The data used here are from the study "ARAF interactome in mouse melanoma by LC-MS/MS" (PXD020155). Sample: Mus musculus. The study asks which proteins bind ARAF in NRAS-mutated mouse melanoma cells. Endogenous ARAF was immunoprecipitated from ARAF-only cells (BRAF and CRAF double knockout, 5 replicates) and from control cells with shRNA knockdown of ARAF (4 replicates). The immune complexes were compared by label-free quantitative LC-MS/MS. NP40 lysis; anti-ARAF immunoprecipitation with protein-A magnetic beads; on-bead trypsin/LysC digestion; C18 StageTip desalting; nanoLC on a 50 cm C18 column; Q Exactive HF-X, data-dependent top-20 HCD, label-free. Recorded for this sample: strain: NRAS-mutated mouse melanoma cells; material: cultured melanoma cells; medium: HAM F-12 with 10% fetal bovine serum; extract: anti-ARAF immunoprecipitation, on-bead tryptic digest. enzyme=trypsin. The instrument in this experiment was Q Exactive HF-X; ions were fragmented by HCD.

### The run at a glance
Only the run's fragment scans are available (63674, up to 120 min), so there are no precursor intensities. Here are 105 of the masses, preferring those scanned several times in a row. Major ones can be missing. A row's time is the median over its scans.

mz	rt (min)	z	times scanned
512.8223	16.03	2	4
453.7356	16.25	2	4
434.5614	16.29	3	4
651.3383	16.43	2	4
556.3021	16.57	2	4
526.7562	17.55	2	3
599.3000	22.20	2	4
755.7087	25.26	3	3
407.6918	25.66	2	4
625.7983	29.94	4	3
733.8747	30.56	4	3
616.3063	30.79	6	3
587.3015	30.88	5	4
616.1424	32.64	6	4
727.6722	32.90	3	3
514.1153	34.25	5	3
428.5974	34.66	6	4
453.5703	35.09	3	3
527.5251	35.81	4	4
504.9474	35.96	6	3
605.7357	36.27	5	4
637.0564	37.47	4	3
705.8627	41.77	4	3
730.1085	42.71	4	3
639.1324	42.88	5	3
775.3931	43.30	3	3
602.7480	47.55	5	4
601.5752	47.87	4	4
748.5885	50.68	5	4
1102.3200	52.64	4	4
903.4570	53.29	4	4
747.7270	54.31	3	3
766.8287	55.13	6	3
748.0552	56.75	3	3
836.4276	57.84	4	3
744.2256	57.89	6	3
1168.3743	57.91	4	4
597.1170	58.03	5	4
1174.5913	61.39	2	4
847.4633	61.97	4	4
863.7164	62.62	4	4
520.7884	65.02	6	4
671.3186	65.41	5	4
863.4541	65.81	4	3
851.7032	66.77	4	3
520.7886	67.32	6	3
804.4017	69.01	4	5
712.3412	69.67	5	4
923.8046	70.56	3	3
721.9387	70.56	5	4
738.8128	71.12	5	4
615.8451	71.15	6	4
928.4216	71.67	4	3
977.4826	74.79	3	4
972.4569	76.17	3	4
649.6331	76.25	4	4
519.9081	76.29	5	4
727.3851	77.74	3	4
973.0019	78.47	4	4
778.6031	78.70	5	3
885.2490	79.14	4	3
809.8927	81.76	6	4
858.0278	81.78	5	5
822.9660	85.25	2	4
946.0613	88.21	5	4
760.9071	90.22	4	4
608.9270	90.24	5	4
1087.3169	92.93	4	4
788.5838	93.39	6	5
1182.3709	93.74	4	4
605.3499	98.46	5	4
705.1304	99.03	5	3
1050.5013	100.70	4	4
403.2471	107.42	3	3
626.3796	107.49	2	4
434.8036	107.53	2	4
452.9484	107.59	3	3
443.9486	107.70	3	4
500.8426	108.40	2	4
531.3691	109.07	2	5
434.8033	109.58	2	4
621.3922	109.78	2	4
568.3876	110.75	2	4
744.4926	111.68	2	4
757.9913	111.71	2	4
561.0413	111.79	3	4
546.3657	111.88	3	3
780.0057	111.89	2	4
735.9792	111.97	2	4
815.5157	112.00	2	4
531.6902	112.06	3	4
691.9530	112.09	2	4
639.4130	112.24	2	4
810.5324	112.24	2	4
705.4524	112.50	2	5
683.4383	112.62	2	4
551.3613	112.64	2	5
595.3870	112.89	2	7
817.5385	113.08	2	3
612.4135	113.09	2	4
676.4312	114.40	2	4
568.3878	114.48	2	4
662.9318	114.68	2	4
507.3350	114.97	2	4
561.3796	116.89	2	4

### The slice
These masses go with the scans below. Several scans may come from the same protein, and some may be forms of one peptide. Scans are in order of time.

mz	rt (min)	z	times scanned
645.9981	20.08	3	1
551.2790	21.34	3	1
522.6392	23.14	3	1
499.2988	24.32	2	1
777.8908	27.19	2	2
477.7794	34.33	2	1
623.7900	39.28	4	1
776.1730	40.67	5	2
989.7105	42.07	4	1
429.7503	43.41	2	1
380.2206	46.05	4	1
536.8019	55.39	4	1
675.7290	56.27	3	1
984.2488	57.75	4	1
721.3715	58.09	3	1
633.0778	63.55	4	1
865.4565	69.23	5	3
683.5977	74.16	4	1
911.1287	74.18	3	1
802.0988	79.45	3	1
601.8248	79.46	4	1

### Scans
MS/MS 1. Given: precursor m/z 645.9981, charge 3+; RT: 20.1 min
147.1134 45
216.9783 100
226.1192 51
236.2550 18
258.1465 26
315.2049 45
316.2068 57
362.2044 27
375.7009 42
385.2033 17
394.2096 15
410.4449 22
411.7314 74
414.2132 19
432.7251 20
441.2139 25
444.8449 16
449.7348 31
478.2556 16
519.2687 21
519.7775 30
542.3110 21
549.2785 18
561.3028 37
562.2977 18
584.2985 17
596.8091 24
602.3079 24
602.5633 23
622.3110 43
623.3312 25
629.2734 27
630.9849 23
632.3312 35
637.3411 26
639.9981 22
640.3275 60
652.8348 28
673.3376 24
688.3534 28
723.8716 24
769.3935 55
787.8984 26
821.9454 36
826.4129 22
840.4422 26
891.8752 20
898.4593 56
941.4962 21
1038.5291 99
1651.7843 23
Ranked matches:
#1 GAREKPQMPTAHAAQSQK [0.99]
Peak assignments: {"147.1134": "y1", "226.1192": "PQ internal", "258.1465": "y2-NH3", "362.2044": "y3", "375.7009": "b7-NH3++", "385.2033": "y7++", "414.2132": "b4", "441.2139": "b8-NH3++", "449.7348": "b8++", "519.7775": "y10++", "542.3110": "b5", "549.2785": "PTAHAA internal", "561.3028": "y5", "584.2985": "b11++", "632.3312": "y6", "639.9981": "precursor-H2O+++", "640.3275": "precursor-NH3+++", "652.8348": "b12++", "688.3534": "b13++", "723.8716": "b14++", "769.3935": "y7", "787.8984": "b15++", "826.4129": "y15++", "840.4422": "y8", "898.4593": "b8", "941.4962": "y9", "1038.5291": "y10"}

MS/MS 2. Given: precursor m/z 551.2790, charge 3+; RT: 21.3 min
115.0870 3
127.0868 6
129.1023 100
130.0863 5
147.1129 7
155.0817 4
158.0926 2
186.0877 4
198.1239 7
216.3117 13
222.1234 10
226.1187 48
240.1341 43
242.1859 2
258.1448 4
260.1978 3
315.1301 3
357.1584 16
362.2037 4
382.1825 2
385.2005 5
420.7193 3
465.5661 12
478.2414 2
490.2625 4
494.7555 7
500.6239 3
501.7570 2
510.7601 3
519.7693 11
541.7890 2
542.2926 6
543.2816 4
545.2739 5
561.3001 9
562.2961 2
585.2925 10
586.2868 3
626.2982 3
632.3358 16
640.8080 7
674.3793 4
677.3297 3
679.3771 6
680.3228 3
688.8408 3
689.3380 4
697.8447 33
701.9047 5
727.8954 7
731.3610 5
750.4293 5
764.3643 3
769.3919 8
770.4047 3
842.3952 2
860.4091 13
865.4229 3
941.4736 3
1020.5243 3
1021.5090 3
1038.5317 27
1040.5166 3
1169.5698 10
Relative to scan 1, the neutral mass is about 284.16 Da lighter. The peaks in common include scan 1's y1, y3, y5, y6, y7, y7++, y10 and y10++.
Ranked matches:
#1 EKPQMPTAHAAQSQK [0.99]
Peak assignments: {"129.1023": "y1-H2O", "130.0863": "y1-NH3", "147.1129": "y1", "198.1239": "PQ-CO internal", "226.1187": "PQ internal", "240.1341": "b2-H2O", "258.1448": "b2", "357.1584": "PQM internal", "362.2037": "y3", "385.2005": "y7++", "420.7193": "y8++", "465.5661": "y13+++", "478.2414": "PTAHA internal", "490.2625": "y4", "519.7693": "y10++", "543.2816": "y5-H2O", "545.2739": "precursor-H2O+++", "561.3001": "y5", "585.2925": "y11++", "626.2982": "PQMPTA internal", "632.3358": "y6", "640.8080": "y12-NH3++", "680.3228": "b13-H2O++", "688.8408": "y13-H2O++", "689.3380": "b13++", "697.8447": "y13++", "769.3919": "y7", "865.4229": "b8-H2O", "941.4736": "y9", "1020.5243": "y10-H2O", "1021.5090": "y10-NH3", "1038.5317": "y10", "1169.5698": "y11"}

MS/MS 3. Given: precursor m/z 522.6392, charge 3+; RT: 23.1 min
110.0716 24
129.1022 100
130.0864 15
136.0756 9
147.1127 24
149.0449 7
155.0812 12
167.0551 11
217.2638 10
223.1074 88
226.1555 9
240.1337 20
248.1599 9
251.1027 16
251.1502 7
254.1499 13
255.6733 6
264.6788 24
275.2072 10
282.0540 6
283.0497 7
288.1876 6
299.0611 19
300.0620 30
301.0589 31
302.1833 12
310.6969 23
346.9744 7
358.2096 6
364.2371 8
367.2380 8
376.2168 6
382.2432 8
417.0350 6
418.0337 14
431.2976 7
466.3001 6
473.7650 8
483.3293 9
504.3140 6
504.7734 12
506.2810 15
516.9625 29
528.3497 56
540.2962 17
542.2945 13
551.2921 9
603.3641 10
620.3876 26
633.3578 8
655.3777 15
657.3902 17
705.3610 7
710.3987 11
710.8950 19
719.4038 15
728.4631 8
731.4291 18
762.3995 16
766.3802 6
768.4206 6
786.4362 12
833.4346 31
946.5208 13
Ranked matches:
#1 KQLLHLAEEKQTK [0.99]
Peak assignments: {"110.0716": "Imm-H", "129.1022": "y1-H2O", "130.0864": "y1-NH3", "147.1127": "y1", "240.1337": "b2-NH3", "248.1599": "y2", "302.1833": "b5-NH3++", "310.6969": "b5++", "358.2096": "y3-H2O", "364.2371": "LLH internal", "367.2380": "b6++", "376.2168": "y3", "466.3001": "b4-NH3", "473.7650": "y8++", "483.3293": "b4", "504.3140": "y4", "516.9625": "precursor-NH3+++", "542.2945": "y9++", "603.3641": "b5-NH3", "620.3876": "b5", "633.3578": "y5", "655.3777": "y11++", "710.3987": "b12++", "710.8950": "y12-NH3++", "719.4038": "y12++", "762.3995": "y6", "833.4346": "y7", "946.5208": "y8"}

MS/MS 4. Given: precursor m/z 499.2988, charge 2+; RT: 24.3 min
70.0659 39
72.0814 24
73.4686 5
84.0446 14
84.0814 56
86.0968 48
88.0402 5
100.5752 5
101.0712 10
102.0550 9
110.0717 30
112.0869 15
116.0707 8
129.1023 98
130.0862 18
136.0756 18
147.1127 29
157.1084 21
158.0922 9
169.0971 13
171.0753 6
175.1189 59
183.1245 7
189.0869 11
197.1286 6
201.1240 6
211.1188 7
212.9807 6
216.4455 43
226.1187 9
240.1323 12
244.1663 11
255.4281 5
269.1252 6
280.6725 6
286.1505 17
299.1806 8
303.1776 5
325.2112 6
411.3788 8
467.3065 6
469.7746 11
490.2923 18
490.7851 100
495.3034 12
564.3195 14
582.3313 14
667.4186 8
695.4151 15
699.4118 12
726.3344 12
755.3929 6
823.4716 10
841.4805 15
Ranked matches:
#1 RAAPVSLQR [0.99]
Peak assignments: {"70.0659": "Imm-P", "72.0814": "Imm-V", "84.0446": "Imm-Q-NH3", "86.0968": "Imm-L/I", "101.0712": "Imm-Q", "112.0869": "Imm-R-NH3", "157.1084": "y1-H2O", "158.0922": "y1-NH3", "169.0971": "AP internal", "175.1189": "y1", "197.1286": "PV internal", "201.1240": "SL internal", "211.1188": "b2-NH3", "240.1323": "AAP internal", "286.1505": "y2-NH3", "299.1806": "b3", "303.1776": "y2", "467.3065": "a5", "490.2923": "precursor-H2O++", "490.7851": "precursor-NH3++", "495.3034": "b5", "564.3195": "b6-H2O", "582.3313": "b6", "667.4186": "a7", "695.4151": "b7", "699.4118": "y6", "823.4716": "b8", "841.4805": "y8"}

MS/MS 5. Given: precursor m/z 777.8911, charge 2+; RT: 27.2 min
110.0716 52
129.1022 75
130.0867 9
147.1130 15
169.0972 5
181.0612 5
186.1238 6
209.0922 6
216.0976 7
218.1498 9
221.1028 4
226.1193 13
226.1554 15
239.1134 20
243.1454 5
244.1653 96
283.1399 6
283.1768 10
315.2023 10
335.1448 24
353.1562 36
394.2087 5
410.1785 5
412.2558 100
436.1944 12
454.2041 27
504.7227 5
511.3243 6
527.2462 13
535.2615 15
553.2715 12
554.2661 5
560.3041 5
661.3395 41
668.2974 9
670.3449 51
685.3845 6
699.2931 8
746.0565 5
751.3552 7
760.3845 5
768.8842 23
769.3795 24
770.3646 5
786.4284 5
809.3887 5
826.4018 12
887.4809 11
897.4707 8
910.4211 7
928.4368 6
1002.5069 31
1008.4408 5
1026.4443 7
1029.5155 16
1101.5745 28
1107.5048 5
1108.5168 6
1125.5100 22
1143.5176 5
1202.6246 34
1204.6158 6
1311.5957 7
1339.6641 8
Ranked matches:
#1 SQHTVDTTSSVPAPK [0.99]
Peak assignments: {"110.0716": "Imm-H", "129.1022": "y1-H2O", "130.0867": "y1-NH3", "147.1130": "y1", "169.0972": "PA internal", "216.0976": "b2", "221.1028": "HT-H2O internal", "226.1554": "y2-H2O", "239.1134": "HT internal", "244.1653": "y2", "315.2023": "y3", "335.1448": "b3-H2O", "353.1562": "b3", "412.2558": "y4", "436.1944": "b4-H2O", "454.2041": "b4", "511.3243": "y5", "535.2615": "b5-H2O", "553.2715": "b5", "661.3395": "y13-H2O++", "668.2974": "b6", "670.3449": "y13++", "685.3845": "y7", "768.8842": "precursor-H2O++", "769.3795": "precursor-NH3++", "786.4284": "y8", "887.4809": "y9", "1002.5069": "y10", "1026.4443": "b10-H2O", "1101.5745": "y11", "1125.5100": "b11-H2O", "1143.5176": "b11", "1202.6246": "y12"}

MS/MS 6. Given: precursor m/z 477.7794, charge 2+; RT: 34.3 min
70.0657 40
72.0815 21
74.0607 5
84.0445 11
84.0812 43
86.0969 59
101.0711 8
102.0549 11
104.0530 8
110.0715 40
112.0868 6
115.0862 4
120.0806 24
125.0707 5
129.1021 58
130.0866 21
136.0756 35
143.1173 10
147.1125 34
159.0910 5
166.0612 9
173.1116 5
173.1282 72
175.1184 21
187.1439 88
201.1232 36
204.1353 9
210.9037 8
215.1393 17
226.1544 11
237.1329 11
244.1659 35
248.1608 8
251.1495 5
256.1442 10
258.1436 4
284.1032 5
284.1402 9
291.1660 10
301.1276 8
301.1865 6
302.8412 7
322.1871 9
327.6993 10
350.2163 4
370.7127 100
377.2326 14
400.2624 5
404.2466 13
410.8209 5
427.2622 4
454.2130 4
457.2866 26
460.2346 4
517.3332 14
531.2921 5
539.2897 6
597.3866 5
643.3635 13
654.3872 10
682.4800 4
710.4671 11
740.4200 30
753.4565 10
Ranked matches:
#1 TLPWGPKR [0.99]
Peak assignments: {"70.0657": "Imm-P", "74.0607": "a1", "84.0812": "Imm-K-NH3", "86.0969": "Imm-L/I", "112.0868": "Imm-R-NH3", "159.0910": "Imm-W", "175.1184": "y1", "187.1439": "a2", "215.1393": "b2", "322.1871": "y5++", "370.7127": "y6++", "400.2624": "y3", "427.2622": "y7++", "457.2866": "y4", "643.3635": "y5", "740.4200": "y6"}
Probably co-isolated: TVVHLLSGK, charge 2, m/z 477.29; its peaks: y1 147.1125, b2 201.1232, y2 204.1353, y3 291.1660, y4 404.2466, y5 517.3332, y6 654.3872, y7 753.4565

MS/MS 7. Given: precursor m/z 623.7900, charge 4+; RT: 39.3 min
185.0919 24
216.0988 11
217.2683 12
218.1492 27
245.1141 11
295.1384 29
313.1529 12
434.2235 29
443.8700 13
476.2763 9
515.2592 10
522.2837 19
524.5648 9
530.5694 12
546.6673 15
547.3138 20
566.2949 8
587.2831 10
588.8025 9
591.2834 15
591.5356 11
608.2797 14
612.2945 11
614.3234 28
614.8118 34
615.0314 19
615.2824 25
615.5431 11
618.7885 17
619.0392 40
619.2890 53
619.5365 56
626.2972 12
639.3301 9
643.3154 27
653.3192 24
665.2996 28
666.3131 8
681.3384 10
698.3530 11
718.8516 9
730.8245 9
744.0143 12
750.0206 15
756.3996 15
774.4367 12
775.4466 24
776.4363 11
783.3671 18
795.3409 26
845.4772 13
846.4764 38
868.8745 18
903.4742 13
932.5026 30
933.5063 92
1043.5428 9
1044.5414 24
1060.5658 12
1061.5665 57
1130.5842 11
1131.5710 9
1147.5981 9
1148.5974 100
Ranked matches: no confident match

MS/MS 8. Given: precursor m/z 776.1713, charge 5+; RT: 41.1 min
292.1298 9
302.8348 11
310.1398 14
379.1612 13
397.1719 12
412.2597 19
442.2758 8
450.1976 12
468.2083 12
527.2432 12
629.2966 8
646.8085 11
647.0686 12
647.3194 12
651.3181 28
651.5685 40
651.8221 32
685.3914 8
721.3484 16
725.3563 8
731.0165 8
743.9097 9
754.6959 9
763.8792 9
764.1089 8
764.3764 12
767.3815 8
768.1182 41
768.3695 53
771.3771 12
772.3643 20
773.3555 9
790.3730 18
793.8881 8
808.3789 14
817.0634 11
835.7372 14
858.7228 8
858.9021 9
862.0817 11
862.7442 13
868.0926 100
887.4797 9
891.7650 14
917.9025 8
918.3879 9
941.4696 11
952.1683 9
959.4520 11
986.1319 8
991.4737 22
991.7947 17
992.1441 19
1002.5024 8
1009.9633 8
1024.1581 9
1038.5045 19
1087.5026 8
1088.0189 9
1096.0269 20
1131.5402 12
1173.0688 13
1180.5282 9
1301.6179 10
Against scan 5, the neutral mass is about 2322.05 Da heavier. Recurring here: scan 5's y4, y7 and y9.
Ranked matches:
#1 IAYQSSASPPDSAPGSVAN[Deamidated]GHGGGRSQHTVDTTSSVPAPK [0.90]
Peak assignments: {"310.1398": "PPD internal", "379.1612": "YQS internal", "397.1719": "SPPD internal", "412.2597": "y4", "450.1976": "AYQS internal", "468.2083": "PPDSA internal", "527.2432": "PGSVAN[Deamidated] internal", "685.3914": "y7", "721.3484": "b7", "731.0165": "y22+++", "754.6959": "y23+++", "790.3730": "b8-H2O", "808.3789": "b8", "835.7372": "y26+++", "868.0926": "y27+++", "887.4797": "y9", "891.7650": "y28+++", "941.4696": "y19++", "991.4737": "y31+++", "1038.5045": "y21++", "1087.5026": "y22-NH3++", "1096.0269": "y22++", "1131.5402": "y23++", "1301.6179": "y27++"}

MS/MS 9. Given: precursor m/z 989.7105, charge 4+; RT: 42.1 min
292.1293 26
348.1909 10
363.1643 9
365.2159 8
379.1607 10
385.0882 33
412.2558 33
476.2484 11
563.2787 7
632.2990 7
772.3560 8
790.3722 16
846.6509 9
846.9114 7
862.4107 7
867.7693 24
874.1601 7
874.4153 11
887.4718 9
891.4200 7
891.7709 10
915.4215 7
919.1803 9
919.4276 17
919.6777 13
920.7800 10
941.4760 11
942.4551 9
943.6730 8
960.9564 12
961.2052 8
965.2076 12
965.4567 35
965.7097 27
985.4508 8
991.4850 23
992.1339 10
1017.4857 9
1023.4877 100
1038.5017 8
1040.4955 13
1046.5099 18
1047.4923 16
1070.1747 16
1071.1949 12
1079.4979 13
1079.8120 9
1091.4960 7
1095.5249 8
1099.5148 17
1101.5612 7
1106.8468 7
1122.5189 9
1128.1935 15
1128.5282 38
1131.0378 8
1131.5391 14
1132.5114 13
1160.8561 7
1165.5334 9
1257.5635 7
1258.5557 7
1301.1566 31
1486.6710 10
Relative to scan 8, this peptide measures about 78.99 Da heavier. The peaks in common include scan 8's y4, y9, y19++ and y21++.
Ranked matches:
#1 IAYQSSAS[Phospho]PPDSAPGSVANGHGGGRSQHTVDTTSSVPAPK [0.55]
#2 IAYQSS[Phospho]ASPPDSAPGSVANGHGGGRSQHTVDTTSSVPAPK [0.10]
#3 IAYQSSASPPDSAPGS[Phospho]VANGHGGGRSQHTVDTTSSVPAPK [0.10]
#4 IAYQSSASPPDS[Phospho]APGSVANGHGGGRSQHTVDTTSSVPAPK [0.05]
Peak assignments (top candidate): {"348.1909": "b3", "363.1643": "AYQ internal", "365.2159": "VPAP internal", "379.1607": "YQS internal", "412.2558": "y4", "476.2484": "b4", "563.2787": "b5", "632.2990": "b6-H2O", "790.3722": "b8-H3PO4", "867.7693": "y27+++", "887.4718": "y9", "891.4200": "y28+++", "941.4760": "y19++", "943.6730": "y38++++", "965.2076": "precursor-H3PO4++++", "965.4567": "precursor-H3PO4++++ isotope", "965.7097": "precursor-H3PO4++++ 2nd isotope", "985.4508": "b30+++", "1017.4857": "b22-H3PO4++", "1023.4877": "y32+++", "1038.5017": "y21++", "1095.5249": "y22++", "1099.5148": "b11-H3PO4", "1101.5612": "y11", "1122.5189": "y23-NH3++", "1131.0378": "y23++", "1131.5391": "y23++ isotope", "1160.8561": "y36+++", "1257.5635": "b13-H3PO4", "1301.1566": "y27++"}

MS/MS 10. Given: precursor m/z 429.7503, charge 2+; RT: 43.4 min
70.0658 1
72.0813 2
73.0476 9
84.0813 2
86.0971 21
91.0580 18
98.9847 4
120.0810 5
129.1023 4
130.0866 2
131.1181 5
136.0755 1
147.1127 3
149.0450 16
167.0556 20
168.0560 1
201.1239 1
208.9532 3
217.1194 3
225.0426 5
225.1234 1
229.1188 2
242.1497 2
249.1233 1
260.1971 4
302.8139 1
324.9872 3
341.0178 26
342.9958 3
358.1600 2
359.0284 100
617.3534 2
Ranked matches:
#1 LQDLELK [0.75]
#2 QLDIELK [0.10]
Peak assignments (top candidate): {"84.0813": "Imm-K-NH3", "86.0971": "Imm-L/I", "129.1023": "y1-H2O", "130.0866": "y1-NH3", "147.1127": "y1", "225.1234": "b2-NH3", "242.1497": "b2", "260.1971": "y2", "617.3534": "y5"}

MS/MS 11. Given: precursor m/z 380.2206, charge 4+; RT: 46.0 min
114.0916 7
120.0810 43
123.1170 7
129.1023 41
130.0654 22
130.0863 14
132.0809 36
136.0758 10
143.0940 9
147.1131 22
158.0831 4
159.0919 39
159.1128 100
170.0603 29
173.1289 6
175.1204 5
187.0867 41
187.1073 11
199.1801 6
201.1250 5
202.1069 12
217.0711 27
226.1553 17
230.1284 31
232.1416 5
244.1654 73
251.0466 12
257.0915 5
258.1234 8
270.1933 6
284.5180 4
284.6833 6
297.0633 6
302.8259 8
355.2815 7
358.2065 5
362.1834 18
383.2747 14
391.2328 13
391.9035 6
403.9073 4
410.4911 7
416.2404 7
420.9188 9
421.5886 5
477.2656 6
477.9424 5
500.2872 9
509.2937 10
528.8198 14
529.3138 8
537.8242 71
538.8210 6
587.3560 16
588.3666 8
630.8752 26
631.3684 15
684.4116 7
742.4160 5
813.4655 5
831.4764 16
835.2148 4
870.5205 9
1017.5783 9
Ranked matches:
#1 AWSVARLSQKFPK [0.99]
Peak assignments: {"120.0810": "Imm-F", "129.1023": "y1-H2O", "130.0863": "y1-NH3", "147.1131": "y1", "159.0919": "Imm-W", "226.1553": "y2-H2O", "230.1284": "a2", "244.1654": "y2", "258.1234": "b2", "391.2328": "y3", "391.9035": "y10+++", "420.9188": "y11+++", "528.8198": "y9-H2O++", "529.3138": "y9-NH3++", "537.8242": "y9++", "587.3560": "y10++", "630.8752": "y11++"}

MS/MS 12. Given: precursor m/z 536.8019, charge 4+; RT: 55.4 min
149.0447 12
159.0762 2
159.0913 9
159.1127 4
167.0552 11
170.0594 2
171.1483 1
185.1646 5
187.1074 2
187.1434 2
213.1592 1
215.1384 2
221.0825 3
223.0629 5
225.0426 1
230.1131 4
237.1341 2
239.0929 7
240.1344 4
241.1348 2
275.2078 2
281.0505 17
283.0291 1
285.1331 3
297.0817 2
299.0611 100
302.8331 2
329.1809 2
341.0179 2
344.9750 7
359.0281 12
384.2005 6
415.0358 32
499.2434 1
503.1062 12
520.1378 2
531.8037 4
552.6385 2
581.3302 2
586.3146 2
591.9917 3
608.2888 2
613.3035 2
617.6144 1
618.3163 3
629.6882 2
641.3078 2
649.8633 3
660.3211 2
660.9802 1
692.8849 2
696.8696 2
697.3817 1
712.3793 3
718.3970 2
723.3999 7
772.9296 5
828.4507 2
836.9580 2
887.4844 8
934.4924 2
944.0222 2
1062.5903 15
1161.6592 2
Ranked matches:
#1 ASVITQVFHVPLEERKYK [0.99]
Peak assignments: {"159.0762": "b2", "240.1344": "b3-H2O", "241.1348": "b3-H2O isotope", "531.8037": "y8++", "581.3302": "y9++", "591.9917": "y14+++", "629.6882": "y15+++", "649.8633": "y10++", "723.3999": "y11++", "772.9296": "y12++", "828.4507": "b8-H2O", "836.9580": "y13++", "887.4844": "y14++", "944.0222": "y15++", "1062.5903": "y8", "1161.6592": "y9"}

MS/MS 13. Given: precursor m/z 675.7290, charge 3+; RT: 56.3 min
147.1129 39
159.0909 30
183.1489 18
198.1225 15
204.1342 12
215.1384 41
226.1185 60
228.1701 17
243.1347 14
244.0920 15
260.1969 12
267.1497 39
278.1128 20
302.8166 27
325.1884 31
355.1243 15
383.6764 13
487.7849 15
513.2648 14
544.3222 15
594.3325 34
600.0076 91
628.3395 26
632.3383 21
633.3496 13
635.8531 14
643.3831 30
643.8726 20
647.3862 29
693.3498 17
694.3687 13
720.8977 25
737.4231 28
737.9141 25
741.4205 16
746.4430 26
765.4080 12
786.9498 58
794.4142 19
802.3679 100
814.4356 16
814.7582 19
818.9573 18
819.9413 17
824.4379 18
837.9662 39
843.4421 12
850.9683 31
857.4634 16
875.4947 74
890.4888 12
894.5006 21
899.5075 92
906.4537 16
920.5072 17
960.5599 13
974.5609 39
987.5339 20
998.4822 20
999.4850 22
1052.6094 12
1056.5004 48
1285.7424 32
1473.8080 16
Ranked matches:
#1 KVPQVSTPTLVEVSRSLGK [0.99]
Peak assignments: {"147.1129": "y1", "204.1342": "y2", "228.1701": "b2", "325.1884": "VPQ internal", "487.7849": "y9++", "513.2648": "PQVST internal", "544.3222": "y10++", "600.0076": "y17+++", "643.3831": "y12++", "647.3862": "y6", "737.4231": "y14++", "746.4430": "y7", "786.9498": "y15++", "850.9683": "y16++", "875.4947": "y8", "890.4888": "y17-H2O++", "899.5075": "y17++", "920.5072": "b9-H2O", "974.5609": "y9", "1285.7424": "y12", "1473.8080": "y14"}

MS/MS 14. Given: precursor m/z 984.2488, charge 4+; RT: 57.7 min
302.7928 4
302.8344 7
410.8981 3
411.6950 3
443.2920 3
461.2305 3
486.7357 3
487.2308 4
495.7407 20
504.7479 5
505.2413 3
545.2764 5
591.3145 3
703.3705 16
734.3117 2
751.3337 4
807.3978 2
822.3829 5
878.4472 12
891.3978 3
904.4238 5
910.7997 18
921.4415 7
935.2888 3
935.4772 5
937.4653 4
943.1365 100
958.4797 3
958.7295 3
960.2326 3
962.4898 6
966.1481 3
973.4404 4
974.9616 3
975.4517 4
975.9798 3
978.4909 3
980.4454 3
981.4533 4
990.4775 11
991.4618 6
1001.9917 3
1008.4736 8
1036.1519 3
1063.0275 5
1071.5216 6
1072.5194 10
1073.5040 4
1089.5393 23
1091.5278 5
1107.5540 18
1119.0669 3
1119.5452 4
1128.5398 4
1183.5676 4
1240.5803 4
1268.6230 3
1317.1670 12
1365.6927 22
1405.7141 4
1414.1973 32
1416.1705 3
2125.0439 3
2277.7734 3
Ranked matches:
#1 QQHQTQAVSVPPPGLESFSSLAKPRESTAGDGPSTVSR [0.90]
Peak assignments: {"411.6950": "b7++", "461.2305": "b8++", "495.7407": "b9-H2O++", "504.7479": "b9++", "545.2764": "b10-H2O++", "591.3145": "PPPGLE internal", "703.3705": "y7", "734.3117": "b6-NH3", "751.3337": "b6", "822.3829": "b7", "878.4472": "y26+++", "904.4238": "b8-NH3", "910.7997": "y27+++", "921.4415": "b8", "943.1365": "y28+++", "958.4797": "y19++", "990.4775": "b9-H2O", "991.4618": "b9-NH3", "1001.9917": "y20++", "1008.4736": "b9", "1089.5393": "b10-H2O", "1107.5540": "b10", "1119.0669": "y22++", "1183.5676": "y23++", "1268.6230": "y25++", "1317.1670": "y26++", "1365.6927": "y27++", "1405.7141": "y28-NH3++", "1414.1973": "y28++"}

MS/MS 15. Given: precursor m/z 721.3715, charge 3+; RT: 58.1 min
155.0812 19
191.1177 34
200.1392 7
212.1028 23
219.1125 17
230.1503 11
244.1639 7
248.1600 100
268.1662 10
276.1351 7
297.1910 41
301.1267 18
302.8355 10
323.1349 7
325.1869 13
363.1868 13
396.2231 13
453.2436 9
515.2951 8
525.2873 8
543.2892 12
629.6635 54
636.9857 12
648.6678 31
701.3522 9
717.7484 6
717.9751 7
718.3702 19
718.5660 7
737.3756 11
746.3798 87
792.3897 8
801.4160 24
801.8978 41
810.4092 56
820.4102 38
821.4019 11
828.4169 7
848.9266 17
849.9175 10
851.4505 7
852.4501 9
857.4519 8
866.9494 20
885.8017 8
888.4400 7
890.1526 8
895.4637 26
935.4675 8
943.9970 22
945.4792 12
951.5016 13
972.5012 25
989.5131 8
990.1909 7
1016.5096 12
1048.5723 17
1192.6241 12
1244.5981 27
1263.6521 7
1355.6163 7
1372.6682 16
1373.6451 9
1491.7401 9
Ranked matches:
#1 AFGPGLQGGNAGSPARFTIDTK [0.99]
Peak assignments: {"155.0812": "GP internal", "191.1177": "a2", "212.1028": "GPG internal", "219.1125": "b2", "230.1503": "y2-H2O", "248.1600": "y2", "268.1662": "PGL internal", "276.1351": "b3", "325.1869": "GPGL internal", "363.1868": "y3", "396.2231": "PGLQ internal", "453.2436": "PGLQG internal", "515.2951": "a6", "525.2873": "b6-H2O", "543.2892": "b6", "629.6635": "y19+++", "648.6678": "y20+++", "737.3756": "y15-H2O++", "746.3798": "y15++", "801.4160": "y16-H2O++", "801.8978": "y16-NH3++", "810.4092": "y16++", "866.9494": "y17++", "895.4637": "y18++", "935.4675": "y19-NH3++", "943.9970": "y19++", "972.5012": "y20++", "1048.5723": "y9", "1192.6241": "y11", "1263.6521": "y12", "1491.7401": "y15"}

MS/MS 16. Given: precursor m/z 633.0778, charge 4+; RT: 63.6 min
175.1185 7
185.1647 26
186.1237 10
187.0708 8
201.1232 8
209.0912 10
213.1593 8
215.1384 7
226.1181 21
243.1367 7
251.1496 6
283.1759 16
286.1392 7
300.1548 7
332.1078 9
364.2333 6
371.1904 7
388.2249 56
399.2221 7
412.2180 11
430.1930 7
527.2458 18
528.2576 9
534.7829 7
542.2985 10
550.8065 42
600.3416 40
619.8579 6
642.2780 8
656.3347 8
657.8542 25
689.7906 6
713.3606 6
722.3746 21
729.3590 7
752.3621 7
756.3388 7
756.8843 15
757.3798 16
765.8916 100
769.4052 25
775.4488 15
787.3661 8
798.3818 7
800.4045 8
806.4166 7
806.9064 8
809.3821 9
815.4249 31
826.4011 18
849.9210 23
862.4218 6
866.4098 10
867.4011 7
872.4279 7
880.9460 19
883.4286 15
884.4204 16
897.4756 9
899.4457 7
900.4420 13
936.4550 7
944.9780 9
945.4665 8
Ranked matches:
#1 IVGELEQMVSEDVPLDHRVHAR [0.99]
Peak assignments: {"175.1185": "y1", "185.1647": "a2", "187.0708": "GE internal", "213.1593": "b2", "286.1392": "VGE internal", "300.1548": "GEL internal", "332.1078": "SED internal", "371.1904": "LEQ internal", "388.2249": "y6++", "399.2221": "b4", "542.2985": "y9-NH3++", "550.8065": "y9++", "600.3416": "y10++", "657.8542": "y11++", "722.3746": "y12++", "756.8843": "y13-H2O++", "757.3798": "y13-NH3++", "765.8916": "y13++", "769.4052": "b7", "775.4488": "y6", "806.4166": "y14-H2O++", "806.9064": "y14-NH3++", "815.4249": "y14++", "872.4279": "y15-NH3++", "880.9460": "y15++", "883.4286": "b8-NH3", "900.4420": "b8", "936.4550": "y16-NH3++", "944.9780": "y16++"}

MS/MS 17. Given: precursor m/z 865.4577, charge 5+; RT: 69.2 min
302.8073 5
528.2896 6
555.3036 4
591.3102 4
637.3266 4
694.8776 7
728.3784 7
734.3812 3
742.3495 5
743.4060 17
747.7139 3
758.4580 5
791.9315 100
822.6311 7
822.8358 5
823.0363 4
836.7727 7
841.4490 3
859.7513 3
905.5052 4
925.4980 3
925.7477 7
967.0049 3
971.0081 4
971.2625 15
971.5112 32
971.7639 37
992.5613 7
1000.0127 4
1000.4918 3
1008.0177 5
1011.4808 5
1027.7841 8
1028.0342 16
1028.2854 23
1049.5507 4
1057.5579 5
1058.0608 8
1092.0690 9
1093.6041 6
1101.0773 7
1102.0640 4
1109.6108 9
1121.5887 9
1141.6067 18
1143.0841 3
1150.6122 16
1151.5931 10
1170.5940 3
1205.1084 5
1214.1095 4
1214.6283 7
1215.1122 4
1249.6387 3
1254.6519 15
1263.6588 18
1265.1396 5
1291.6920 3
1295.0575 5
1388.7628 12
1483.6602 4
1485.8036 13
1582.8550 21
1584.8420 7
Ranked matches:
#1 SQPEPSPVLSQLSQRQQHQTQAVSVPPPGLESFSSLAKPR [0.60]
Peak assignments: {"528.2896": "y15+++", "591.3102": "PPPGLE internal", "694.8776": "y13++", "743.4060": "y14++", "758.4580": "y7", "791.9315": "y15++", "905.5052": "y8", "925.4980": "y18-H2O++", "992.5613": "y9", "1121.5887": "y10", "1263.6588": "b12", "1291.6920": "y12", "1388.7628": "y13", "1485.8036": "y14", "1582.8550": "y15"}

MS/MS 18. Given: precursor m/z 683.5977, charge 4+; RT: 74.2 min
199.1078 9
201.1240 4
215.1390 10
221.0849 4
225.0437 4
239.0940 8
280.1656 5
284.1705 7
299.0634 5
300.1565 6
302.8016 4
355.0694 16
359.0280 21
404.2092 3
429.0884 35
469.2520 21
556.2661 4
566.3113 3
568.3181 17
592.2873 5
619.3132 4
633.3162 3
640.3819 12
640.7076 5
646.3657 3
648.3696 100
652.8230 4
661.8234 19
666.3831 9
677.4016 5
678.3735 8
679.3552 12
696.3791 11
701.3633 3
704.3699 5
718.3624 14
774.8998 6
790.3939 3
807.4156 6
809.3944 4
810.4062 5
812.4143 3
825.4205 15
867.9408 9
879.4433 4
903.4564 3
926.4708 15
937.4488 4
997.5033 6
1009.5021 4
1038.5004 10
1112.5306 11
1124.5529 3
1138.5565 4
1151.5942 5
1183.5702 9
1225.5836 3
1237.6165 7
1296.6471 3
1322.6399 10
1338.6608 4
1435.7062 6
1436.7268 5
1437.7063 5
Ranked matches:
#1 PTVEELYRNYGILADATEQVGQHK [0.99]
Peak assignments: {"199.1078": "b2", "201.1240": "TV internal", "280.1656": "b3-H2O", "284.1705": "y2", "300.1565": "LAD internal", "404.2092": "y7-H2O++", "469.2520": "y4", "556.2661": "b5", "568.3181": "y5", "592.2873": "y11++", "633.3162": "b10++", "652.8230": "b11-H2O++", "661.8234": "b11++", "679.3552": "y6-NH3", "696.3791": "y6", "718.3624": "b12++", "774.8998": "b13++", "807.4156": "y7-H2O", "825.4205": "y7", "867.9408": "b15++", "903.4564": "b16++", "926.4708": "y8", "997.5033": "y9", "1009.5021": "b18-H2O++", "1112.5306": "y10", "1183.5702": "y11", "1296.6471": "y12", "1322.6399": "b11", "1435.7062": "b12"}
Probably co-isolated: TLLTQENPFFR, charge 2, m/z 683.36; its peaks: b2 215.1390, y4 566.3113, y6 809.3944, y7 937.4488, y8 1038.5004

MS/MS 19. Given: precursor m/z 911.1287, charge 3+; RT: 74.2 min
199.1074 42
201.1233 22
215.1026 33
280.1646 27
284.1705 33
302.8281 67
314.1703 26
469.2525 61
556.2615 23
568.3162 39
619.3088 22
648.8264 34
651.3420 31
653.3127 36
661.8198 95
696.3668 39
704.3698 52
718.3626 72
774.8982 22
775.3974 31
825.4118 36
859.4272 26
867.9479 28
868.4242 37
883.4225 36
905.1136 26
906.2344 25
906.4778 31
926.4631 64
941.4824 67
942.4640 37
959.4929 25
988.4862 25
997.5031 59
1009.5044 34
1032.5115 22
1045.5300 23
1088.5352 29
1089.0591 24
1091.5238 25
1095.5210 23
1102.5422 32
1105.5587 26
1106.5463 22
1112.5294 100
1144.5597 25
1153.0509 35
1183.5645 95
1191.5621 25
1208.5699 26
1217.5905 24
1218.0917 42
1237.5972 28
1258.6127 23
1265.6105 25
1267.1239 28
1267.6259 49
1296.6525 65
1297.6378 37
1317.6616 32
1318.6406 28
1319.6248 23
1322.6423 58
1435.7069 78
The same neutral mass as scan 18, in a different charge state and at about the same time. Shared peaks include that scan's y5, y6, y7, y8, y9, y10, y11 and y12.
Ranked matches:
#1 PTVEELYRNYGILADATEQVGQHK [0.99]
Peak assignments: {"199.1074": "b2", "201.1233": "TV internal", "280.1646": "b3-H2O", "284.1705": "y2", "469.2525": "y4", "556.2615": "b5", "568.3162": "y5", "648.8264": "y12++", "651.3420": "b6-H2O", "653.3127": "b11-NH3++", "661.8198": "b11++", "696.3668": "y6", "718.3626": "b12++", "774.8982": "b13++", "775.3974": "b13++ isotope", "825.4118": "y7", "859.4272": "b15-NH3++", "867.9479": "b15++", "905.1136": "precursor-H2O+++", "926.4631": "y8", "941.4824": "y17-H2O++", "997.5031": "y9", "1009.5044": "b18-H2O++", "1095.5210": "y10-NH3", "1102.5422": "b9", "1112.5294": "y10", "1144.5597": "y20-NH3++", "1183.5645": "y11", "1217.5905": "y21++", "1218.0917": "y21++ isotope", "1258.6127": "y22-NH3++", "1265.6105": "b10", "1267.1239": "y22++", "1267.6259": "y22++ isotope", "1296.6525": "y12", "1317.6616": "y23++", "1322.6423": "b11", "1435.7069": "b12"}

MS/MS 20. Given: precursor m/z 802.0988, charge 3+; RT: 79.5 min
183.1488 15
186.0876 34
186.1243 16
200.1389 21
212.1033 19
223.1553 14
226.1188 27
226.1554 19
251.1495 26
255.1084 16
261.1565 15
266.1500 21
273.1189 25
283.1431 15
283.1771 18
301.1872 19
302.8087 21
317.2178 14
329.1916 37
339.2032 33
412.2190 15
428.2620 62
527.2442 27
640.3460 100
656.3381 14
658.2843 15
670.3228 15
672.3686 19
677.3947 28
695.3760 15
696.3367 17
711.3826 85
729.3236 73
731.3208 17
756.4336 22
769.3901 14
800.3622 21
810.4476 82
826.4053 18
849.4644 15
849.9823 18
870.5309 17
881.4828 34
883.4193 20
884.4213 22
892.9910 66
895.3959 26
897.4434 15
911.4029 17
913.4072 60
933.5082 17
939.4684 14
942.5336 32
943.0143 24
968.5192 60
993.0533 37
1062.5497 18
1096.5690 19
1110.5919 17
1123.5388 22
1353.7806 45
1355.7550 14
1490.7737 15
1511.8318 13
Ranked matches:
#1 ANSFTVSSVSAPSWLHRFIIGK [0.90]
Peak assignments: {"186.0876": "b2", "186.1243": "y2-H2O", "255.1084": "b3-H2O", "273.1189": "b3", "317.2178": "y3", "677.3947": "y11++", "756.4336": "y13++", "870.5309": "y7", "892.9910": "y16++", "942.5336": "y17++", "993.0533": "y18++", "1353.7806": "y11", "1511.8318": "y13"}

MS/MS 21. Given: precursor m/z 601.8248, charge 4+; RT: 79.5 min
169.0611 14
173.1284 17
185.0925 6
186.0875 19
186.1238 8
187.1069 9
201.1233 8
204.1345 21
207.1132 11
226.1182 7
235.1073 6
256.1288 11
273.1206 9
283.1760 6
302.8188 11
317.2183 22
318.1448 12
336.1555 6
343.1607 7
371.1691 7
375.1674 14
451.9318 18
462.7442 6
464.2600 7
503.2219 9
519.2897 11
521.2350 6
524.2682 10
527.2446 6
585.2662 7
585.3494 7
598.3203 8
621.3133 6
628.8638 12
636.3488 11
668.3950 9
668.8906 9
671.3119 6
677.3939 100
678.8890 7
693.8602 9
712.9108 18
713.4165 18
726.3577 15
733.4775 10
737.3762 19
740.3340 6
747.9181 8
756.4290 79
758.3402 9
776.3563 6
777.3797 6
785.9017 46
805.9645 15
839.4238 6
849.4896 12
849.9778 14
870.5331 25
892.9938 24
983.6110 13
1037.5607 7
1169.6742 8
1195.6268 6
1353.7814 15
Same neutral mass as scan 20, at another charge and at about the same time. Recurring here: that scan's b2, b3, y3, y7, y11, y11++, y13++ and y16++.
Ranked matches:
#1 ANSFTVSSVSAPSWLHRFIIGK [0.99]
Peak assignments: {"169.0611": "b2-NH3", "173.1284": "TV-CO internal", "185.0925": "PS internal", "186.0875": "b2", "186.1238": "y2-H2O", "187.1069": "y2-NH3", "201.1233": "TV internal", "204.1345": "y2", "207.1132": "SF-CO internal", "235.1073": "SF internal", "256.1288": "SAP internal", "273.1206": "b3", "317.2183": "y3", "318.1448": "SFT-H2O internal", "336.1555": "SFT internal", "343.1607": "SAPS internal", "371.1691": "PSW internal", "451.9318": "y11+++", "503.2219": "b5-H2O", "521.2350": "b5", "585.3494": "y9++", "621.3133": "PSWLH internal", "628.8638": "y10++", "668.3950": "y11-H2O++", "668.8906": "y11-H2O++ isotope", "677.3939": "y11++", "712.9108": "y12++", "713.4165": "y12++ isotope", "733.4775": "y6", "747.9181": "y13-NH3++", "756.4290": "y13++", "776.3563": "b8-H2O", "805.9645": "y14++", "849.4896": "y15++", "870.5331": "y7", "892.9938": "y16++", "983.6110": "y8", "1353.7814": "y11"}

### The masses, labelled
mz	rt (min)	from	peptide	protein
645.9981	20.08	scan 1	GAREKPQMPTAHAAQSQK	Ubap2
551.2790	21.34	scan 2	EKPQMPTAHAAQSQK	Ubap2
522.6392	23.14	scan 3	KQLLHLAEEKQTK	Hdlbp
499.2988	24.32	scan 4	RAAPVSLQR	Phrf1
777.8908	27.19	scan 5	SQHTVDTTSSVPAPK	Ubap2
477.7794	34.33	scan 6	TLPWGPKR	Hdlbp
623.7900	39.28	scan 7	unknown	-
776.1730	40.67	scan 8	IAYQSSASPPDSAPGSVAN[Deamidated]GHGGGRSQHTVDTTSSVPAPK	Ubap2
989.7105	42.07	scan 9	IAYQSSAS[Phospho]PPDSAPGSVANGHGGGRSQHTVDTTSSVPAPK (site uncertain)	Ubap2
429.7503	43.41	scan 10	LQDLELK (uncertain)	Hdlbp (or a close relative), if the peptide is right
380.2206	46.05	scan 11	AWSVARLSQKFPK	ALB of Bos taurus, a contaminant
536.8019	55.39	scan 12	ASVITQVFHVPLEERKYK	Hdlbp
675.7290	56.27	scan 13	KVPQVSTPTLVEVSRSLGK	ALB of Bos taurus, a contaminant
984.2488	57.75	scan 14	QQHQTQAVSVPPPGLESFSSLAKPRESTAGDGPSTVSR	Ubap2
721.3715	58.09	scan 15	AFGPGLQGGNAGSPARFTIDTK	Flna
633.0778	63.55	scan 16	IVGELEQMVSEDVPLDHRVHAR	Hdlbp
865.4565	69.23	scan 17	SQPEPSPVLSQLSQRQQHQTQAVSVPPPGLESFSSLAKPR (uncertain)	Ubap2, if the peptide is right
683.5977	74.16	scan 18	PTVEELYRNYGILADATEQVGQHK	Api5
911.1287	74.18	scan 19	PTVEELYRNYGILADATEQVGQHK	Api5
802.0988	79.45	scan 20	ANSFTVSSVSAPSWLHRFIIGK	Hdlbp
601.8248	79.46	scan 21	ANSFTVSSVSAPSWLHRFIIGK	Hdlbp

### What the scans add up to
- Scans 1, 2, 5, 8, 9 and 14: 5 peptides of Ubiquitin-associated protein 2 (Ubap2, Q91VX2). These scans cover residues 12-29, 443-480 and 627-666 of its 1132 residues. Scan 17 may belong here too.
- Scans 3, 6, 12, 16, 20 and 21: 5 peptides of Vigilin (Hdlbp, Q8VDJ3). These scans cover residues 73-90, 361-382, 714-726, 1120-1141 and 1261-1268 of its 1268 residues. Scan 10 may belong here too.
- Scans 11 and 13: 2 peptides of Albumin (ALB, P02769, Bos taurus), a common contaminant. These scans cover residues 236-248 and 437-455 of its 607 residues.